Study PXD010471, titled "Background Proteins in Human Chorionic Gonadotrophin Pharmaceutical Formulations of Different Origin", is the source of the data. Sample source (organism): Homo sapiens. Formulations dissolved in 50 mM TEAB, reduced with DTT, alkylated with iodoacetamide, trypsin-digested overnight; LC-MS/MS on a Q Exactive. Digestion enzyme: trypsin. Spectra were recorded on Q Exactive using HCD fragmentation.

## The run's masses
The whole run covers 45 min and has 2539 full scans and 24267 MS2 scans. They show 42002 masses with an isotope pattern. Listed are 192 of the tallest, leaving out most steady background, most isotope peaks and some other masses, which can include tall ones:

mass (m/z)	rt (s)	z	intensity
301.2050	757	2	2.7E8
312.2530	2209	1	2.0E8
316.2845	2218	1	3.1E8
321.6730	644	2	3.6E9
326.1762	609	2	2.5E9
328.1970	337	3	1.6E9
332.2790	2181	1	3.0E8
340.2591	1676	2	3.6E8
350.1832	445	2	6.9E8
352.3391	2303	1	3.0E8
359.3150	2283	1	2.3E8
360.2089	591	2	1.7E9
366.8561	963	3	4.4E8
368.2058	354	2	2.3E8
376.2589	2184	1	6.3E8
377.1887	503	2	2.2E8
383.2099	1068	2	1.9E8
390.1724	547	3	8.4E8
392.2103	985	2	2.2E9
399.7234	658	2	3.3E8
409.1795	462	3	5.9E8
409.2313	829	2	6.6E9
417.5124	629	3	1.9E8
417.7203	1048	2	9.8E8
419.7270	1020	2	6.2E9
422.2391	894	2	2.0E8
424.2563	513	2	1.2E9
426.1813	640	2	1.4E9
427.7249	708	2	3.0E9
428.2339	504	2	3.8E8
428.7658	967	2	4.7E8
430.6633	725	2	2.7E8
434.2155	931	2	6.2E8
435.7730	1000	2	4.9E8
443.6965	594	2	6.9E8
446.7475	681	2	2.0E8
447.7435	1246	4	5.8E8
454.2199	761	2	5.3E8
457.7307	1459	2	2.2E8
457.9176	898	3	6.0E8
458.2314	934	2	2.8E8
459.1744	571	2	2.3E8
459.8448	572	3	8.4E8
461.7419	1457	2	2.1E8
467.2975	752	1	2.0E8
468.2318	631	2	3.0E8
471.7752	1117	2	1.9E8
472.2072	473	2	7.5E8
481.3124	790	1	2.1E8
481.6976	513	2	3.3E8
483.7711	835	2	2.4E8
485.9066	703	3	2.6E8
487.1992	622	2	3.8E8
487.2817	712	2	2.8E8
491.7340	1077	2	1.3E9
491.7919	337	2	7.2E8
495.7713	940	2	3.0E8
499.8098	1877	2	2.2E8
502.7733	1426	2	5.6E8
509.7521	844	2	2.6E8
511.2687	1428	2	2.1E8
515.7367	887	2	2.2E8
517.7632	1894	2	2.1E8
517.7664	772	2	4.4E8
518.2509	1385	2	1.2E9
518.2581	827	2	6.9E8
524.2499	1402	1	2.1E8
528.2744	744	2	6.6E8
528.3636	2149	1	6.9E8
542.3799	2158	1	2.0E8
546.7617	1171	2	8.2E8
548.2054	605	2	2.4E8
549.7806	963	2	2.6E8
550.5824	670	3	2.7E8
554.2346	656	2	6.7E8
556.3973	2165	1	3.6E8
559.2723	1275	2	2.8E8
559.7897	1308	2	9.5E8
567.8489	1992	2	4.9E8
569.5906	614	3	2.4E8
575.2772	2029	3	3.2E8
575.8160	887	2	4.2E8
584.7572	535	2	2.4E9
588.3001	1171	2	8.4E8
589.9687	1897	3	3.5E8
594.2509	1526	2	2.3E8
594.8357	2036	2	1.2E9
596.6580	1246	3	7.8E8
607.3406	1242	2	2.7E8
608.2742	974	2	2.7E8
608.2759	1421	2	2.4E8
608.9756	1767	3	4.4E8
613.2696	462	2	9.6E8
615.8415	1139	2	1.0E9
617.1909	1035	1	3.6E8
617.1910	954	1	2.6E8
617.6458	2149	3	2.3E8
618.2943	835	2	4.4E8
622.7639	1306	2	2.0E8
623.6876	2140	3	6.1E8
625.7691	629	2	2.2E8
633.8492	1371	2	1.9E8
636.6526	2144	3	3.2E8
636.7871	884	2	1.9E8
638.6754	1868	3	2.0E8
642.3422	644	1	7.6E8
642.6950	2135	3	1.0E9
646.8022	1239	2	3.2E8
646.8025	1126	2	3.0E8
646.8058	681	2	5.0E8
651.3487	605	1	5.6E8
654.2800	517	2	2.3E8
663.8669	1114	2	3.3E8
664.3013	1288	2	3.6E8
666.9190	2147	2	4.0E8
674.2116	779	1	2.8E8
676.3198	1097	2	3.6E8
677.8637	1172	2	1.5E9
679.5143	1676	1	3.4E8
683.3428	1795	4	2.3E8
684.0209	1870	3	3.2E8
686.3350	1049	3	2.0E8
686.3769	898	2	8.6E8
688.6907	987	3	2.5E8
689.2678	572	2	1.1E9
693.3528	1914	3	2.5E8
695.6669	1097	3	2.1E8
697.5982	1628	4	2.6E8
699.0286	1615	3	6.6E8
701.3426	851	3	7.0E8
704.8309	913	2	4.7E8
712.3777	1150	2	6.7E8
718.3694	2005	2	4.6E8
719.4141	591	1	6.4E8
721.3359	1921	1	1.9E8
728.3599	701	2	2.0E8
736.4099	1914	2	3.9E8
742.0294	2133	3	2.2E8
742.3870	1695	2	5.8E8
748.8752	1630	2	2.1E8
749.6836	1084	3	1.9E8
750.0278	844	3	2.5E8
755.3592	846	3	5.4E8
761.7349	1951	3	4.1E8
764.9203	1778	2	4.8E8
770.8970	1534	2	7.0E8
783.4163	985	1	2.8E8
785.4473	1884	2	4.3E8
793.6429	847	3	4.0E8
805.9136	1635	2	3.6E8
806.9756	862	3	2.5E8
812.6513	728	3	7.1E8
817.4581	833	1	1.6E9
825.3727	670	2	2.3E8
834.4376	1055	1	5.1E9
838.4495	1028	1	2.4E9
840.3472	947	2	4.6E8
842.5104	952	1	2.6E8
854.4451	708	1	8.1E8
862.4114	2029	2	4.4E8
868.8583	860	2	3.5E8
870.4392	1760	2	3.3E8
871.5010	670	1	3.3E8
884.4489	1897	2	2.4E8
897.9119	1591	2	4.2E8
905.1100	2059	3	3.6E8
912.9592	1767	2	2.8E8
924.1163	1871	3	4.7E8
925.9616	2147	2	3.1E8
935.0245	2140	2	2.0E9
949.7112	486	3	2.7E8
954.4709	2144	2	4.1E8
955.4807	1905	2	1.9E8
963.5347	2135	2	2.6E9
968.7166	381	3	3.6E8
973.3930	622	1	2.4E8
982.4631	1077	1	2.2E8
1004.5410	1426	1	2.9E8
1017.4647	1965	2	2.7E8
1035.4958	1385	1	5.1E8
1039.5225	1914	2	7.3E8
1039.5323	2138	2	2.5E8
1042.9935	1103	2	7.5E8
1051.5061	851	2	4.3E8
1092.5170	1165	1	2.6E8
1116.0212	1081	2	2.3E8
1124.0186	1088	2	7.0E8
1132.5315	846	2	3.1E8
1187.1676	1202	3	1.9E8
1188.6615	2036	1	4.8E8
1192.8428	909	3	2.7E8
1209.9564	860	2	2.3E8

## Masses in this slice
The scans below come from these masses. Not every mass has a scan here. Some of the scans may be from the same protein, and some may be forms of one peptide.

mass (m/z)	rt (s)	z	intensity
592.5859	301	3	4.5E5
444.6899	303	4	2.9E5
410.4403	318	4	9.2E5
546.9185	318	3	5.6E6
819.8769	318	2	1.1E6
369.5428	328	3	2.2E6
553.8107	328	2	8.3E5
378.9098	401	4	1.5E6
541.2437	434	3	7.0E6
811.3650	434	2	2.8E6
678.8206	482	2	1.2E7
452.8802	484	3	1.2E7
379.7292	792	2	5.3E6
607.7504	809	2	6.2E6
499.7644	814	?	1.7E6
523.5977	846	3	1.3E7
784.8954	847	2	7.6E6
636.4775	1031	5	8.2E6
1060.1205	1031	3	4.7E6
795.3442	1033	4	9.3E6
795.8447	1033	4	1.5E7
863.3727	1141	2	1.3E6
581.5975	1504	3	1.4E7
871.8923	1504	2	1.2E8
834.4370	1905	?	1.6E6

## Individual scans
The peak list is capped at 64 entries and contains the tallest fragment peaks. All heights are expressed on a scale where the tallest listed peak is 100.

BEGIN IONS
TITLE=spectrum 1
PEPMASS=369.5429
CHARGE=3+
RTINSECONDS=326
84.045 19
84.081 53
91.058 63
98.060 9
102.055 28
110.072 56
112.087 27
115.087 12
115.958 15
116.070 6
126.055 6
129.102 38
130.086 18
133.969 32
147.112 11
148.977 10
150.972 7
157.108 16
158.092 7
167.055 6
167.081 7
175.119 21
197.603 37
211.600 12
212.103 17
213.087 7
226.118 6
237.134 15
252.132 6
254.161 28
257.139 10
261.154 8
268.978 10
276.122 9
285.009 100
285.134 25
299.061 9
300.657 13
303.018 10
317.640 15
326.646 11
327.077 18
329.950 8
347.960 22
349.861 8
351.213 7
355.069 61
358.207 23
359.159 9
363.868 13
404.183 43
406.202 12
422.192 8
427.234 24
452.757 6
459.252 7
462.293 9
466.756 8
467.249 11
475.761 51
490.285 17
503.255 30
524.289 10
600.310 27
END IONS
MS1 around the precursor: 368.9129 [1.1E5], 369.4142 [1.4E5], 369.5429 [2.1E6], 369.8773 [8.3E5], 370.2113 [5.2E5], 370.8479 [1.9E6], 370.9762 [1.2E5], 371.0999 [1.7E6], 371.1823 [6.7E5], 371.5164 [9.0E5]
Peptide call: RPPRPPGSSR, secure
Protein: Transmembrane protein 108 (TMEM108, Q6UXF1)
Interpreted peaks:
m/z 175.119: y1
m/z 406.202: y4
m/z 503.255: y5
m/z 252.132: y5++
m/z 600.310: y6
m/z 300.657: y6++
m/z 427.234: y8++
m/z 475.761: y9++
m/z 254.161: b2
m/z 351.213: b3
m/z 466.756: b9++
m/z 157.108: y1-H2O
m/z 158.092: y1-NH3
m/z 467.249: y9-NH3++
m/z 237.134: b2-NH3
m/z 490.285: b4-NH3
m/z 363.868: prec-NH3+++
m/z 112.087: immonium R-NH3

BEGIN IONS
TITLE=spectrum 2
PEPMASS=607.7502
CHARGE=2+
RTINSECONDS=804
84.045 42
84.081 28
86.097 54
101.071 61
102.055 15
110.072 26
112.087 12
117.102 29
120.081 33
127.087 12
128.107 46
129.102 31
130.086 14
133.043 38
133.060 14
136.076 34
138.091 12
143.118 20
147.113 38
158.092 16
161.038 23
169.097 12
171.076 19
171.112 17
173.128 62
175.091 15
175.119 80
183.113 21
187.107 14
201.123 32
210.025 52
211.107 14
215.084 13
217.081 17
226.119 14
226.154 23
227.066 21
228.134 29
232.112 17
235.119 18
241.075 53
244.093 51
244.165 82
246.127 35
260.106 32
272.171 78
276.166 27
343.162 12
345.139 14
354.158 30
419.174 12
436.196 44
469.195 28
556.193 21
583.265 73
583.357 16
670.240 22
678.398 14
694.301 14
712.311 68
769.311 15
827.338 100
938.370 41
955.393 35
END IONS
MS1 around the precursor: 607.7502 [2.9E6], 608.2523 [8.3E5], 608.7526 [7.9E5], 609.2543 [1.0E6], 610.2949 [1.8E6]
Peptide call: C[+57.0215]VQDEFC[+57.0215]TR, secure
Protein: Ly6/PLAUR domain-containing protein 3 (LYPD3, O95274)
Interpreted peaks:
m/z 175.119: y1
m/z 276.166: y2
m/z 436.196: y3
m/z 583.265: y4
m/z 712.311: y5
m/z 827.338: y6
m/z 955.393: y7
m/z 260.106: b2
m/z 158.092: y1-NH3
m/z 419.174: y3-NH3
m/z 694.301: y5-H2O
m/z 938.370: y7-NH3
m/z 469.195: y7-H2O++
m/z 133.043: a1
m/z 232.112: a2
m/z 343.162: int(VQD)
m/z 84.045: immonium E-H2O
m/z 101.071: immonium Q
m/z 102.055: immonium E
m/z 112.087: immonium R-NH3
m/z 120.081: immonium F

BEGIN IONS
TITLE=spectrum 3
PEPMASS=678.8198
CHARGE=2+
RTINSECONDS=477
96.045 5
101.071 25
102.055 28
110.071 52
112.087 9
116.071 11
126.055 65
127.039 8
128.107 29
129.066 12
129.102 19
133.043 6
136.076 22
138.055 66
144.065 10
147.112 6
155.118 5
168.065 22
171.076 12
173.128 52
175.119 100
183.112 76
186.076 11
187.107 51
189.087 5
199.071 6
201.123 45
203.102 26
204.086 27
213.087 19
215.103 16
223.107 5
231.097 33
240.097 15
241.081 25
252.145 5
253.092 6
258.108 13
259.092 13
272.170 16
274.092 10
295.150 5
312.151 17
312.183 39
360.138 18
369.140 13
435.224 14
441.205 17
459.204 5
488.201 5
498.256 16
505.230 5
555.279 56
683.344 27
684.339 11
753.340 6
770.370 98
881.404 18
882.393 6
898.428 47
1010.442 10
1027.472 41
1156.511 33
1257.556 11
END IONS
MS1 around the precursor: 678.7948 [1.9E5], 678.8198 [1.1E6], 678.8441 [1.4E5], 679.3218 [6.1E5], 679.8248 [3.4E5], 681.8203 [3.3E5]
Peptide call: VTEEQSQGWHR, secure
Protein: T-cell antigen CD7 (CD7, P09564)
Interpreted peaks:
m/z 175.119: y1
m/z 498.256: y3
m/z 555.279: y4
m/z 683.344: y5
m/z 770.370: y6
m/z 898.428: y7
m/z 1027.472: y8
m/z 1156.511: y9
m/z 1257.556: y10
m/z 201.123: b2
m/z 459.204: b4
m/z 295.150: y2-NH3
m/z 753.340: y6-NH3
m/z 881.404: y7-NH3
m/z 1010.442: y8-NH3
m/z 505.230: y8-H2O++
m/z 183.112: b2-H2O
m/z 312.151: b3-H2O
m/z 173.128: a2
m/z 203.102: int(TE-CO)
m/z 213.087: int(TE-H2O)
m/z 231.097: int(TE)
m/z 240.097: int(EQ-H2O)
m/z 241.081: int(EE-H2O)
m/z 258.108: int(EQ)
m/z 259.092: int(EE)
m/z 360.138: int(TEE)
m/z 488.201: int(TEEQ)
m/z 101.071: immonium Q
m/z 102.055: immonium E
m/z 110.071: immonium H
m/z 112.087: immonium R-NH3

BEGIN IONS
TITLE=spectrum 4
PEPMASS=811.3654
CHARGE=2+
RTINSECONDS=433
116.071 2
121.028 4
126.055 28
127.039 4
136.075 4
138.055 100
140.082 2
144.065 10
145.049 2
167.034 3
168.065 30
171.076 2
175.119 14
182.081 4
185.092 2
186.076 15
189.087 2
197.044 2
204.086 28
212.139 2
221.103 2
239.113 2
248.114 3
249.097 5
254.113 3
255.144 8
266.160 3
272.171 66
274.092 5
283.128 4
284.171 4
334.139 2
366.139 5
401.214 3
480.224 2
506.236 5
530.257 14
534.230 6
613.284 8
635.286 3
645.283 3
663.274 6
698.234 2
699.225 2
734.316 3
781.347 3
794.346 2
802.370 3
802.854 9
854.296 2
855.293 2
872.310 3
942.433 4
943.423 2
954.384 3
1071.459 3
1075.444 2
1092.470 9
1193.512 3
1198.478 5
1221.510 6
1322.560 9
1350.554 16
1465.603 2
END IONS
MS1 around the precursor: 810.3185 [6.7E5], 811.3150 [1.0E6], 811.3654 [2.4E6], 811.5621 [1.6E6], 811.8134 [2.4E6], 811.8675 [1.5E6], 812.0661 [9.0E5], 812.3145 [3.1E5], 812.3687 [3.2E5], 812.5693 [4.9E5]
Peptide call: [-17.0265]-QGVEHEASRDEEPR, secure
Protein: Ly6/PLAUR domain-containing protein 3 (LYPD3, O95274)
Interpreted peaks:
m/z 175.119: y1
m/z 272.171: y2
m/z 401.214: y3
m/z 530.257: y4
m/z 645.283: y5
m/z 613.284: y10++
m/z 534.230: b5
m/z 663.274: b6
m/z 734.316: b7
m/z 1092.470: b10
m/z 1221.510: b11
m/z 1350.554: b12
m/z 255.144: y2-NH3
m/z 942.433: y8-NH3
m/z 1071.459: y9-NH3
m/z 1075.444: b10-NH3
m/z 506.236: a5
m/z 1193.512: a11
m/z 1322.560: a12
m/z 802.854: prec-NH3++

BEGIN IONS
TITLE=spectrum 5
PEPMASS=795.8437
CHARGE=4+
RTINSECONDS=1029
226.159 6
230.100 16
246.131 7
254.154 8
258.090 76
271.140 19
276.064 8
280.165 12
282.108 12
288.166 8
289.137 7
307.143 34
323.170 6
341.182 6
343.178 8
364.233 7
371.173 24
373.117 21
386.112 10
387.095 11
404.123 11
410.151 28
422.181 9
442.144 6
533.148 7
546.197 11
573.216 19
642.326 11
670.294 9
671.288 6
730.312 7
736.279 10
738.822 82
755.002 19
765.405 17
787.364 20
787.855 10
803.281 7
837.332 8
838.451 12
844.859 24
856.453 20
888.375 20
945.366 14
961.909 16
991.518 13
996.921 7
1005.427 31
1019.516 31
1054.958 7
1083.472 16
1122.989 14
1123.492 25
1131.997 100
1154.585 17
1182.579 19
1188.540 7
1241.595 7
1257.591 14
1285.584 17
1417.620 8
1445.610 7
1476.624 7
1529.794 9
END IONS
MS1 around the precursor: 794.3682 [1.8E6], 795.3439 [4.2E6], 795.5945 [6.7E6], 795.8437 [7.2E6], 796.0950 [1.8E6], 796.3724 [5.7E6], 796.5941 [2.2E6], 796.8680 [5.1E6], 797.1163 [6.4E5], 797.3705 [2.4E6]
Peptide call: AAQC[+57.0215]DPC[+57.0215]IPGVSFSPDHHTRPHC[+57.0215]ESC[+57.0215]R picked at isotope +2, secure
Protein: CD27 antigen (CD27, P26842)
Interpreted peaks:
m/z 422.181: y3
m/z 945.366: y7
m/z 670.294: y10++
m/z 1476.624: y11
m/z 738.822: y11++
m/z 844.859: y13++
m/z 888.375: y14++
m/z 961.909: y15++
m/z 1005.427: y16++
m/z 1054.958: y17++
m/z 1083.472: y18++
m/z 1131.997: y19++
m/z 755.002: y19+++
m/z 1188.540: y20++
m/z 271.140: b3
m/z 546.197: b5
m/z 803.281: b7
m/z 730.312: y11-NH3++
m/z 996.921: y16-NH3++
m/z 1122.989: y19-H2O++
m/z 1123.492: y19-NH3++
m/z 1445.610: y24-H2O++
m/z 258.090: int(PC[+57.0215])
m/z 276.064: int(C[+57.0215]D)
m/z 341.182: int(PGVS)
m/z 371.173: int(PC[+57.0215]I)
m/z 373.117: int(C[+57.0215]DP)
m/z 404.123: int(QC[+57.0215]D)
m/z 533.148: int(C[+57.0215]DPC[+57.0215])

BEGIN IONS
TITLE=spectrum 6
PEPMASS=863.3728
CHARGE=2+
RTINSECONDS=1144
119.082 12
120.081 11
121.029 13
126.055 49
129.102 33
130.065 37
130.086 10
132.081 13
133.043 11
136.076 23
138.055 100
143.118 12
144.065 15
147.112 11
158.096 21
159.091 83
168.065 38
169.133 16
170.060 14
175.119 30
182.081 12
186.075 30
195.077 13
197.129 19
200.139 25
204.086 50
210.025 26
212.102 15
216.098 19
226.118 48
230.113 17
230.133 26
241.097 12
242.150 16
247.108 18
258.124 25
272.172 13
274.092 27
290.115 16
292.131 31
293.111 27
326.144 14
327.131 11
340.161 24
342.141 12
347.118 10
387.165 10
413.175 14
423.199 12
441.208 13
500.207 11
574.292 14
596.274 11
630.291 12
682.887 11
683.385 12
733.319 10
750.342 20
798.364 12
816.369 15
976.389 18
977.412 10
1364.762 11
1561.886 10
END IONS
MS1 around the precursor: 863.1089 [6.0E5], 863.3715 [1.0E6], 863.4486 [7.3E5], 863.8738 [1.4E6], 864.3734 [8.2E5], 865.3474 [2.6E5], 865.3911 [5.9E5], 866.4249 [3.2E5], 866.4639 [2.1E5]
Peptide call: WAEDKWC[+57.0215]PQNTQY, secure
Protein: Ly6/PLAUR domain-containing protein 6B (LYPD6B, Q8NI32)
Interpreted peaks:
m/z 182.081: y1
m/z 750.342: y6
m/z 258.124: b2
m/z 387.165: b3
m/z 630.291: b5
m/z 816.369: b6
m/z 976.389: b7
m/z 292.131: y2-H2O
m/z 293.111: y2-NH3
m/z 733.319: y6-NH3
m/z 798.364: b6-H2O
m/z 340.161: int(PQN)
m/z 441.208: int(PQNT)
m/z 133.043: immonium C(cam)
m/z 136.076: immonium Y
m/z 159.091: immonium W

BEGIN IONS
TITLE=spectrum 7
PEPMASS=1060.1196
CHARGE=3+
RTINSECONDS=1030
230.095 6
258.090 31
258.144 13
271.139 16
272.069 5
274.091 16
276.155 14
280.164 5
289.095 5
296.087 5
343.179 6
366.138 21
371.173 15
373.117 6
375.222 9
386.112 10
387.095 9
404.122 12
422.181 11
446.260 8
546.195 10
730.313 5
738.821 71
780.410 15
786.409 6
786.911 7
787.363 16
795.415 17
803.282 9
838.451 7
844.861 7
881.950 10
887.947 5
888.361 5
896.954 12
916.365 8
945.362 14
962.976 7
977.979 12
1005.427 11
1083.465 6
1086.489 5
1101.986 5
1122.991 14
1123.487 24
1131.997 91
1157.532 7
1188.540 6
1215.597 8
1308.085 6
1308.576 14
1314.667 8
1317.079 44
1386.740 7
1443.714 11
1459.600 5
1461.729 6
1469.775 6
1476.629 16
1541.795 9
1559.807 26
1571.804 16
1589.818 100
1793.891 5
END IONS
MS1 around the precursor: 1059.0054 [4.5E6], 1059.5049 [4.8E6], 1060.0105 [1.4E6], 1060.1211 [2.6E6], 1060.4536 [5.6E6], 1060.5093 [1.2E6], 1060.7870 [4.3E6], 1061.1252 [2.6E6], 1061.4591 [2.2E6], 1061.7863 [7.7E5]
Peptide call: AAQC[+57.0215]DPC[+57.0215]IPGVSFSPDHHTRPHC[+57.0215]ESC[+57.0215]R, probable
Protein: CD27 antigen (CD27, P26842)
Interpreted peaks:
m/z 422.181: y3
m/z 945.362: y7
m/z 1476.629: y11
m/z 738.821: y11++
m/z 844.861: y13++
m/z 1005.427: y16++
m/z 1083.465: y18++
m/z 1131.997: y19++
m/z 1188.540: y20++
m/z 1317.079: y22++
m/z 271.139: b3
m/z 546.195: b5
m/z 803.282: b7
m/z 916.365: b8
m/z 1459.600: y11-NH3
m/z 730.313: y11-NH3++
m/z 1122.991: y19-H2O++
m/z 1123.487: y19-NH3++
m/z 1308.085: y22-H2O++
m/z 1308.576: y22-NH3++
m/z 230.095: int(PC[+57.0215]-CO)
m/z 258.090: int(PC[+57.0215])
m/z 289.095: int(QC[+57.0215])
m/z 371.173: int(PC[+57.0215]I)
m/z 373.117: int(C[+57.0215]DP)
m/z 404.122: int(QC[+57.0215]D)

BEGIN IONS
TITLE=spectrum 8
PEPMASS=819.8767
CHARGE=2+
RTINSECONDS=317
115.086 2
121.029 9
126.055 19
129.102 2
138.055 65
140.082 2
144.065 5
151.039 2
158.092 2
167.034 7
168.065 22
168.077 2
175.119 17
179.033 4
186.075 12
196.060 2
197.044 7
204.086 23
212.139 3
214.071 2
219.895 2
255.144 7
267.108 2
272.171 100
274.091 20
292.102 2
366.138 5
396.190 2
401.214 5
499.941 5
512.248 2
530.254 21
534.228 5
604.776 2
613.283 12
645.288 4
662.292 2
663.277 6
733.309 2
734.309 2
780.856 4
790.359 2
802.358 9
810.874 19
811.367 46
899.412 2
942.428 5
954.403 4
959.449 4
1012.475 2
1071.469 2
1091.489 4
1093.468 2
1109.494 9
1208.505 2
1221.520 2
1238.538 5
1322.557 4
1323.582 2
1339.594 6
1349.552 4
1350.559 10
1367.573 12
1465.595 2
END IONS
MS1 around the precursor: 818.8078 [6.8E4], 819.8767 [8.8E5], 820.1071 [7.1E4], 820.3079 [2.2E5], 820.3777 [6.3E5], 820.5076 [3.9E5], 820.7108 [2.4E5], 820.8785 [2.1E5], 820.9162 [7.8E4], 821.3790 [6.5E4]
Relative to scan 4, this peptide measures about 17.02 Da heavier. Recurring here: that scan's y1, y2, y3, y4, y5 and y10++. Moved by the same mass: that scan's b10 to 1109.494, b11 to 1238.538, b12 to 1367.573.
Peptide call: QGVEHEASRDEEPR, secure
Protein: Ly6/PLAUR domain-containing protein 3 (LYPD3, O95274)
Interpreted peaks:
m/z 175.119: y1
m/z 272.171: y2
m/z 401.214: y3
m/z 530.254: y4
m/z 645.288: y5
m/z 959.449: y8
m/z 613.283: y10++
m/z 1109.494: b10
m/z 1238.538: b11
m/z 1367.573: b12
m/z 255.144: y2-NH3
m/z 512.248: y4-H2O
m/z 942.428: y8-NH3
m/z 1071.469: y9-NH3
m/z 168.077: b2-H2O
m/z 396.190: b4-H2O
m/z 534.228: b5-NH3
m/z 662.292: b6-H2O
m/z 663.277: b6-NH3
m/z 734.309: b7-NH3
m/z 1091.489: b10-H2O
m/z 1221.520: b11-NH3
m/z 1350.559: b12-NH3
m/z 158.092: a2
m/z 810.874: prec-H2O++
m/z 811.367: prec-NH3++
m/z 267.108: int(EH)

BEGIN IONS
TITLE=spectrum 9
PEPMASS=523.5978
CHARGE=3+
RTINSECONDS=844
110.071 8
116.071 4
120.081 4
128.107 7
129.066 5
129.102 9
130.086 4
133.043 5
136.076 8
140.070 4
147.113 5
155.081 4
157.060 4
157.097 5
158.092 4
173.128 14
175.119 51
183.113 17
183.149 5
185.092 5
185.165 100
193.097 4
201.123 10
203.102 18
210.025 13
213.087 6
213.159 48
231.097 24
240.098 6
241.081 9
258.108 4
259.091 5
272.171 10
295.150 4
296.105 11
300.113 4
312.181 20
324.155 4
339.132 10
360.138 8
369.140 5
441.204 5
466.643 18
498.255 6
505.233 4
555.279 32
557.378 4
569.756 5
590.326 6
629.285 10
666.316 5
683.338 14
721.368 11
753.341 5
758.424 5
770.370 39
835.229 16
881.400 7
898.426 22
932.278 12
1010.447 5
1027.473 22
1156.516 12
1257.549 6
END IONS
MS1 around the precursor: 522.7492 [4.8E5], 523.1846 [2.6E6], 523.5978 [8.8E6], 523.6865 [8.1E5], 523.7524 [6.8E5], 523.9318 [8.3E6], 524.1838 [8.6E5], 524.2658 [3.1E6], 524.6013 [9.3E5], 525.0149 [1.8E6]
Compared with scan 3, this peptide measures about 212.15 Da heavier. Shared peaks include that scan's y3, y4, y5, y6, y7, y8, y9 and y10.
Peptide call: VLVTEEQSQGWHR, secure
Protein: T-cell antigen CD7 (CD7, P09564)
Interpreted peaks:
m/z 175.119: y1
m/z 312.181: y2
m/z 498.255: y3
m/z 555.279: y4
m/z 683.338: y5
m/z 770.370: y6
m/z 898.426: y7
m/z 1027.473: y8
m/z 1156.516: y9
m/z 1257.549: y10
m/z 629.285: y10++
m/z 213.159: b2
m/z 158.092: y1-NH3
m/z 295.150: y2-NH3
m/z 666.316: y5-NH3
m/z 753.341: y6-NH3
m/z 881.400: y7-NH3
m/z 441.204: y7-NH3++
m/z 1010.447: y8-NH3
m/z 505.233: y8-H2O++
m/z 569.756: y9-H2O++
m/z 185.165: a2
m/z 173.128: int(VT-CO)
m/z 183.113: int(VT-H2O)
m/z 201.123: int(VT)
m/z 203.102: int(TE-CO)
m/z 213.087: int(TE-H2O)
m/z 231.097: int(TE)
m/z 240.098: int(EQ-H2O)
m/z 241.081: int(EE-H2O)
m/z 258.108: int(EQ)
m/z 259.091: int(EE)
m/z 360.138: int(TEE)
m/z 110.071: immonium H

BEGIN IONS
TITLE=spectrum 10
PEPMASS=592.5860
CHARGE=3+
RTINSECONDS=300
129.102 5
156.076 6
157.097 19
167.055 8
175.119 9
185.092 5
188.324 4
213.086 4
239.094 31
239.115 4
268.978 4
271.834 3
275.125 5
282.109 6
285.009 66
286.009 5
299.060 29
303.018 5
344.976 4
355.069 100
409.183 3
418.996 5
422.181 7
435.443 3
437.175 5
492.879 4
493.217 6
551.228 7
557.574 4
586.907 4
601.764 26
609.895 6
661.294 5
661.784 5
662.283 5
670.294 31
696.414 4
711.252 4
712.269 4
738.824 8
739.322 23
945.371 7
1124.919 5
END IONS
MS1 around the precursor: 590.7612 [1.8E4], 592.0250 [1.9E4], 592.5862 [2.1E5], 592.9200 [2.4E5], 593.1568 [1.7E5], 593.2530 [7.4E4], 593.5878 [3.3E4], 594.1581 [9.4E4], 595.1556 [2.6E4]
Against scan 7, this peptide measures about 1402.60 Da lighter. The peaks in common include that scan's y3, y7 and y11++.
Peptide call: SPDHHTRPHC[+57.0215]ESC[+57.0215]R, secure
Protein: CD27 antigen (CD27, P26842)
Interpreted peaks:
m/z 175.119: y1
m/z 422.181: y3
m/z 551.228: y4
m/z 711.252: y5
m/z 945.371: y7
m/z 601.764: y9++
m/z 670.294: y10++
m/z 738.824: y11++
m/z 185.092: b2
m/z 437.175: b4
m/z 661.294: y10-H2O++
m/z 661.784: y10-NH3++
m/z 282.109: b3-H2O
m/z 157.097: a2
m/z 409.183: a4
m/z 586.907: prec-NH3+++
m/z 662.283: y10-NH3++ isotope

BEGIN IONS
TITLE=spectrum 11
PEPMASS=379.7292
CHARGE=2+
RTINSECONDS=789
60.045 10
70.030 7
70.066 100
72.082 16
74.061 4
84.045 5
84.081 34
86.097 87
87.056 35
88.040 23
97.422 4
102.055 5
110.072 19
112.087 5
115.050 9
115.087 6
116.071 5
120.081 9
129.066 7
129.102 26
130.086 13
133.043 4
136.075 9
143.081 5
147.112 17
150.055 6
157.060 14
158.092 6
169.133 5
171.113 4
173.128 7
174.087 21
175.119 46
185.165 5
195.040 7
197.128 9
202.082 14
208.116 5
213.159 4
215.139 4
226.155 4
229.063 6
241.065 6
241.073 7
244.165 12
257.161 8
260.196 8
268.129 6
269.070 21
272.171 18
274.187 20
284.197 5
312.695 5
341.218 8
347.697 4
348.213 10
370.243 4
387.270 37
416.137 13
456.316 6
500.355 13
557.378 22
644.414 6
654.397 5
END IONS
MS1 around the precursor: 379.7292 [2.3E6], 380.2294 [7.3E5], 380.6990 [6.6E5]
Peptide call: NSGLLVR, secure
Protein: CD27 antigen (CD27, P26842)
Interpreted peaks:
m/z 175.119: y1
m/z 274.187: y2
m/z 387.270: y3
m/z 500.355: y4
m/z 557.378: y5
m/z 644.414: y6
m/z 202.082: b2
m/z 158.092: y1-NH3
m/z 257.161: y2-NH3
m/z 370.243: y3-NH3
m/z 87.056: a1
m/z 174.087: a2
m/z 284.197: int(GLL)
m/z 60.045: immonium S
m/z 72.082: immonium V
m/z 86.097: immonium L/I
m/z 112.087: immonium R-NH3

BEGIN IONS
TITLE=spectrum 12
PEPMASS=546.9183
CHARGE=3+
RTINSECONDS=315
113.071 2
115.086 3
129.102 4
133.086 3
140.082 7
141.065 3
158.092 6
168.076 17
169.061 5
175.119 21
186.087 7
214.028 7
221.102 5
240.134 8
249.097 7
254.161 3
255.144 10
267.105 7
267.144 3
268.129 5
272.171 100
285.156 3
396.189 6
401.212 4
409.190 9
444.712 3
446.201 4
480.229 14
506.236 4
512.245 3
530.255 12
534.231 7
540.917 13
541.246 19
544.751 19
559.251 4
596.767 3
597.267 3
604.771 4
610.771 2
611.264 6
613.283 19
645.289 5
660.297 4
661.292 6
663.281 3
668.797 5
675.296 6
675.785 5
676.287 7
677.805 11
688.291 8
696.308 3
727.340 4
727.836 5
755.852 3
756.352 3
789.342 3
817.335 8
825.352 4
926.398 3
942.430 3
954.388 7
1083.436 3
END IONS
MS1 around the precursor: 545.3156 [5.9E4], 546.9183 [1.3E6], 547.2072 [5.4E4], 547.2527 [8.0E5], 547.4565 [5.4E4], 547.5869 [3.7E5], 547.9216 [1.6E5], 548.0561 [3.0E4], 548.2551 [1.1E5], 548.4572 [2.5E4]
Same neutral mass as scan 8, at another charge and at about the same time. The peaks in common include scan 8's y1, y2, y3, y4, y5 and y10++.
Peptide call: QGVEHEASRDEEPR, secure
Protein: Ly6/PLAUR domain-containing protein 3 (LYPD3, O95274)
Interpreted peaks:
m/z 175.119: y1
m/z 272.171: y2
m/z 401.212: y3
m/z 530.255: y4
m/z 645.289: y5
m/z 444.712: y7++
m/z 480.229: y8++
m/z 544.751: y9++
m/z 613.283: y10++
m/z 677.805: y11++
m/z 727.340: y12++
m/z 755.852: y13++
m/z 186.087: b2
m/z 285.156: b3
m/z 254.161: y2-H2O
m/z 255.144: y2-NH3
m/z 512.245: y4-H2O
m/z 942.430: y8-NH3
m/z 604.771: y10-NH3++
m/z 668.797: y11-H2O++
m/z 168.076: b2-H2O
m/z 169.061: b2-NH3
m/z 267.144: b3-H2O
m/z 268.129: b3-NH3
m/z 396.189: b4-H2O
m/z 534.231: b5-NH3
m/z 663.281: b6-NH3
m/z 610.771: b11-H2O++
m/z 611.264: b11-NH3++
m/z 675.296: b12-H2O++
m/z 675.785: b12-NH3++
m/z 158.092: a2
m/z 540.917: prec-H2O+++
m/z 541.246: prec-NH3+++
m/z 676.287: b12-NH3++ isotope
m/z 727.836: y12++ isotope
m/z 756.352: y13++ isotope

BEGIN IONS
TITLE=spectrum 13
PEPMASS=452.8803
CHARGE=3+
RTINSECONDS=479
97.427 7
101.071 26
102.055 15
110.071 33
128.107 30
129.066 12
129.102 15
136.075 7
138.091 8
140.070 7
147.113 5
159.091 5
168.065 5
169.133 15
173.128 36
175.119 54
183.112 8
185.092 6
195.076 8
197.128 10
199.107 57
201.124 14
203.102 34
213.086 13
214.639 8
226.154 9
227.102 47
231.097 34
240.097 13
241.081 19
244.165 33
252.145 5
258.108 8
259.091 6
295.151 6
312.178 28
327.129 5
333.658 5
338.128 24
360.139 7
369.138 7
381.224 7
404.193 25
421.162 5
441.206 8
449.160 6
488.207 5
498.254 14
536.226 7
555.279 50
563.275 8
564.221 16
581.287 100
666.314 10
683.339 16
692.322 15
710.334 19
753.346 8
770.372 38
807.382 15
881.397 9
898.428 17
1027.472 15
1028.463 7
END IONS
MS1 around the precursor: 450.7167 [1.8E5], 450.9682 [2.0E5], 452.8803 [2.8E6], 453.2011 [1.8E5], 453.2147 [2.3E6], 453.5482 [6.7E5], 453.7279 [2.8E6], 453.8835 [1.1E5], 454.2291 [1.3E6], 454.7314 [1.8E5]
Same neutral mass as scan 3, in a different charge state and at about the same time. The peaks in common include that scan's b2, y1, y3, y4, y5, y6, y7 and y8.
Peptide call: VTEEQSQGWHR, secure
Protein: T-cell antigen CD7 (CD7, P09564)
Interpreted peaks:
m/z 175.119: y1
m/z 312.178: y2
m/z 498.254: y3
m/z 555.279: y4
m/z 683.339: y5
m/z 770.372: y6
m/z 898.428: y7
m/z 1027.472: y8
m/z 201.124: b2
m/z 295.151: y2-NH3
m/z 666.314: y5-NH3
m/z 333.658: y5-NH3++
m/z 753.346: y6-NH3
m/z 881.397: y7-NH3
m/z 183.112: b2-H2O
m/z 173.128: a2
m/z 360.139: int(TEE)
m/z 101.071: immonium Q
m/z 102.055: immonium E
m/z 110.071: immonium H
m/z 159.091: immonium W

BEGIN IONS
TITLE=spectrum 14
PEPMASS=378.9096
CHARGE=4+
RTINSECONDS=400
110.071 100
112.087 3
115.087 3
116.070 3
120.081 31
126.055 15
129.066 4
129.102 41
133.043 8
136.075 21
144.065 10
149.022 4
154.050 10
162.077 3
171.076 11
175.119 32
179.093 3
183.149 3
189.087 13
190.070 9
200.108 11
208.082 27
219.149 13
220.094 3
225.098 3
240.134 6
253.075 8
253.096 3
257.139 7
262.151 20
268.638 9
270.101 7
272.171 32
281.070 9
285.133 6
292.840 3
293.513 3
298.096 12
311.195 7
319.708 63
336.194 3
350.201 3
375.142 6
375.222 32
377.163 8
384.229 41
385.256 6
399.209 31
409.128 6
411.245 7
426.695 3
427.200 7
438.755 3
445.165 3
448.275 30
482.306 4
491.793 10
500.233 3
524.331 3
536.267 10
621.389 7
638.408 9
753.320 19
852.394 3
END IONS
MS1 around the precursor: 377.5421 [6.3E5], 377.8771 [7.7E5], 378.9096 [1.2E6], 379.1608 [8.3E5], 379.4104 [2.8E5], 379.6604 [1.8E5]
Peptide call: SEC[+57.0215]HFVGC[+57.0215]HHSR, secure
Protein: Ly6/PLAUR domain-containing protein 6B (LYPD6B, Q8NI32)
Interpreted peaks:
m/z 175.119: y1
m/z 262.151: y2
m/z 399.209: y3
m/z 200.108: y3++
m/z 536.267: y4
m/z 268.638: y4++
m/z 753.320: y6
m/z 377.163: y6++
m/z 852.394: y7
m/z 426.695: y7++
m/z 500.233: y8++
m/z 189.087: a2
m/z 445.165: int(C[+57.0215]HF)
m/z 110.071: immonium H
m/z 112.087: immonium R-NH3
m/z 120.081: immonium F
m/z 133.043: immonium C(cam)

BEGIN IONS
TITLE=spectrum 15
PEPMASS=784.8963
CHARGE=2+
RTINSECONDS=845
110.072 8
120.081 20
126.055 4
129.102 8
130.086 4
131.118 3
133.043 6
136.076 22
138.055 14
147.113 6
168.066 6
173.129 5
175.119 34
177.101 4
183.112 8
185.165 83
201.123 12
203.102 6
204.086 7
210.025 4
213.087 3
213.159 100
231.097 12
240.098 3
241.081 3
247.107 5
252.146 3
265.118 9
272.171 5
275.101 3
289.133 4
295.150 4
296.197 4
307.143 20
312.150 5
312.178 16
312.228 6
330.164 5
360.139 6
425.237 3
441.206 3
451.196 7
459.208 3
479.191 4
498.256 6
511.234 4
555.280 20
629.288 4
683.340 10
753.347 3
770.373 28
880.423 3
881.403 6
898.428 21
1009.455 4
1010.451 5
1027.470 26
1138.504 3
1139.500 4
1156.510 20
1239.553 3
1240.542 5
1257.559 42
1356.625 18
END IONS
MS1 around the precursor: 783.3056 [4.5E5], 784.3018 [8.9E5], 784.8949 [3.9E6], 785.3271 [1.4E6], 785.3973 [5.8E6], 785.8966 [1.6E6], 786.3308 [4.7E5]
Same neutral mass as scan 9, at another charge and at about the same time. Shared peaks include that scan's y4, y5, y6, y7, y8, y9, y10 and y10++.
Peptide call: VLVTEEQSQGWHR, secure
Protein: T-cell antigen CD7 (CD7, P09564)
Interpreted peaks:
m/z 175.119: y1
m/z 312.178: y2
m/z 498.256: y3
m/z 555.280: y4
m/z 683.340: y5
m/z 770.373: y6
m/z 898.428: y7
m/z 1027.470: y8
m/z 1156.510: y9
m/z 1257.559: y10
m/z 629.288: y10++
m/z 1356.625: y11
m/z 213.159: b2
m/z 312.228: b3
m/z 295.150: y2-NH3
m/z 753.347: y6-NH3
m/z 880.423: y7-H2O
m/z 881.403: y7-NH3
m/z 441.206: y7-NH3++
m/z 1009.455: y8-H2O
m/z 1010.451: y8-NH3
m/z 1138.504: y9-H2O
m/z 1239.553: y10-H2O
m/z 1240.542: y10-NH3
m/z 185.165: a2
m/z 173.129: int(VT-CO)
m/z 183.112: int(VT-H2O)
m/z 201.123: int(VT)
m/z 203.102: int(TE-CO)
m/z 213.087: int(TE-H2O)
m/z 231.097: int(TE)
m/z 330.164: int(VTE)
m/z 360.139: int(TEE)
m/z 459.208: int(VTEE)
m/z 110.072: immonium H
m/z 1139.500: y9-H2O isotope

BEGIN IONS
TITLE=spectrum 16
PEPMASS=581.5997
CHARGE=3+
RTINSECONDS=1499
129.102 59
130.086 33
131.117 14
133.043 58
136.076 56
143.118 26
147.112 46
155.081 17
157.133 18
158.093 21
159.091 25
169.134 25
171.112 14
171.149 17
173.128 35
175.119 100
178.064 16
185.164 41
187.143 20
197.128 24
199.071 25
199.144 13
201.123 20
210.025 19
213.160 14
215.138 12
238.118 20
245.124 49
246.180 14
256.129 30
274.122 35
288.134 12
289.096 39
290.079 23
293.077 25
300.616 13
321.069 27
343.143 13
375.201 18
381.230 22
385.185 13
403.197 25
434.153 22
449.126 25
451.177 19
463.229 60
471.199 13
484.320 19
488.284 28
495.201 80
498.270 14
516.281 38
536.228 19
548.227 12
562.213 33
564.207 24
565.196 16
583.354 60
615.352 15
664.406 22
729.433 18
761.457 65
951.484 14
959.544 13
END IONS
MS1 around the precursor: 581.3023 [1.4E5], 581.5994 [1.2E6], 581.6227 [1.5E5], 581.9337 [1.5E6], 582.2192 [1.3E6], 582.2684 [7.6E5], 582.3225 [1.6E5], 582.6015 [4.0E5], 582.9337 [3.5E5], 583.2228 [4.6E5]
Peptide call: LC[+57.0215]C[+57.0215]QMC[+57.0215]EPGTFLVK, secure
Protein: CD27 antigen (CD27, P26842)
Interpreted peaks:
m/z 147.112: y1
m/z 246.180: y2
m/z 664.406: y6
m/z 761.457: y7
m/z 381.230: y7++
m/z 274.122: b2
m/z 434.153: b3
m/z 562.213: b4
m/z 129.102: y1-H2O
m/z 130.086: y1-NH3
m/z 133.043: immonium C(cam)

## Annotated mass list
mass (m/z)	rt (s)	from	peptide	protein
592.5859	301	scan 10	SPDHHTRPHC[+57.0215]ESC[+57.0215]R	CD27
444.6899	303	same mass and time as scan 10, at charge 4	SPDHHTRPHC[+57.0215]ESC[+57.0215]R	CD27
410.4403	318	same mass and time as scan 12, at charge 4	QGVEHEASRDEEPR	LYPD3
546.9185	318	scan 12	QGVEHEASRDEEPR	LYPD3
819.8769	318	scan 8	QGVEHEASRDEEPR	LYPD3
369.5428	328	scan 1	RPPRPPGSSR	TMEM108
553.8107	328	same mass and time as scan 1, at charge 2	RPPRPPGSSR	TMEM108
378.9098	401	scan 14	SEC[+57.0215]HFVGC[+57.0215]HHSR	LYPD6B
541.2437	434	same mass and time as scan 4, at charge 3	[-17.0265]-QGVEHEASRDEEPR	LYPD3
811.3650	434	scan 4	[-17.0265]-QGVEHEASRDEEPR	LYPD3
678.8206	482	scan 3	VTEEQSQGWHR	CD7
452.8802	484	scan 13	VTEEQSQGWHR	CD7
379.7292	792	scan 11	NSGLLVR	CD27
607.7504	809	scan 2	C[+57.0215]VQDEFC[+57.0215]TR	LYPD3
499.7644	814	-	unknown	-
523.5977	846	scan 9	VLVTEEQSQGWHR	CD7
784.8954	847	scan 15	VLVTEEQSQGWHR	CD7
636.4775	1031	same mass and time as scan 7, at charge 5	AAQC[+57.0215]DPC[+57.0215]IPGVSFSPDHHTRPHC[+57.0215]ESC[+57.0215]R	CD27
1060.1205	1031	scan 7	AAQC[+57.0215]DPC[+57.0215]IPGVSFSPDHHTRPHC[+57.0215]ESC[+57.0215]R	CD27
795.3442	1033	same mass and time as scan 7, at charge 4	AAQC[+57.0215]DPC[+57.0215]IPGVSFSPDHHTRPHC[+57.0215]ESC[+57.0215]R	CD27
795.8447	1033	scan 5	AAQC[+57.0215]DPC[+57.0215]IPGVSFSPDHHTRPHC[+57.0215]ESC[+57.0215]R picked at isotope +2	CD27
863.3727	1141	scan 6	WAEDKWC[+57.0215]PQNTQY	LYPD6B
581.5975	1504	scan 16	LC[+57.0215]C[+57.0215]QMC[+57.0215]EPGTFLVK	CD27
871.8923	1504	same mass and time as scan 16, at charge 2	LC[+57.0215]C[+57.0215]QMC[+57.0215]EPGTFLVK	CD27
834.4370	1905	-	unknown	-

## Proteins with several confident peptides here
- Scans 2, 4, 8 and 12: 2 peptides of Ly6/PLAUR domain-containing protein 3 (LYPD3, O95274). These scans cover residues 193-201 and 282-295 of its 346 residues.
- Scans 3, 9, 13 and 15: 2 peptides of T-cell antigen CD7 (CD7, P09564). These scans cover residues 129-141 of its 240 residues.
- Scans 5, 7, 10, 11 and 16: 4 peptides of CD27 antigen (CD27, P26842). These scans cover residues 38-51, 59-85 and 88-94 of its 260 residues.
- Scans 6 and 14: 2 peptides of Ly6/PLAUR domain-containing protein 6B (LYPD6B, Q8NI32). These scans cover residues 77-89 and 113-124 of its 183 residues.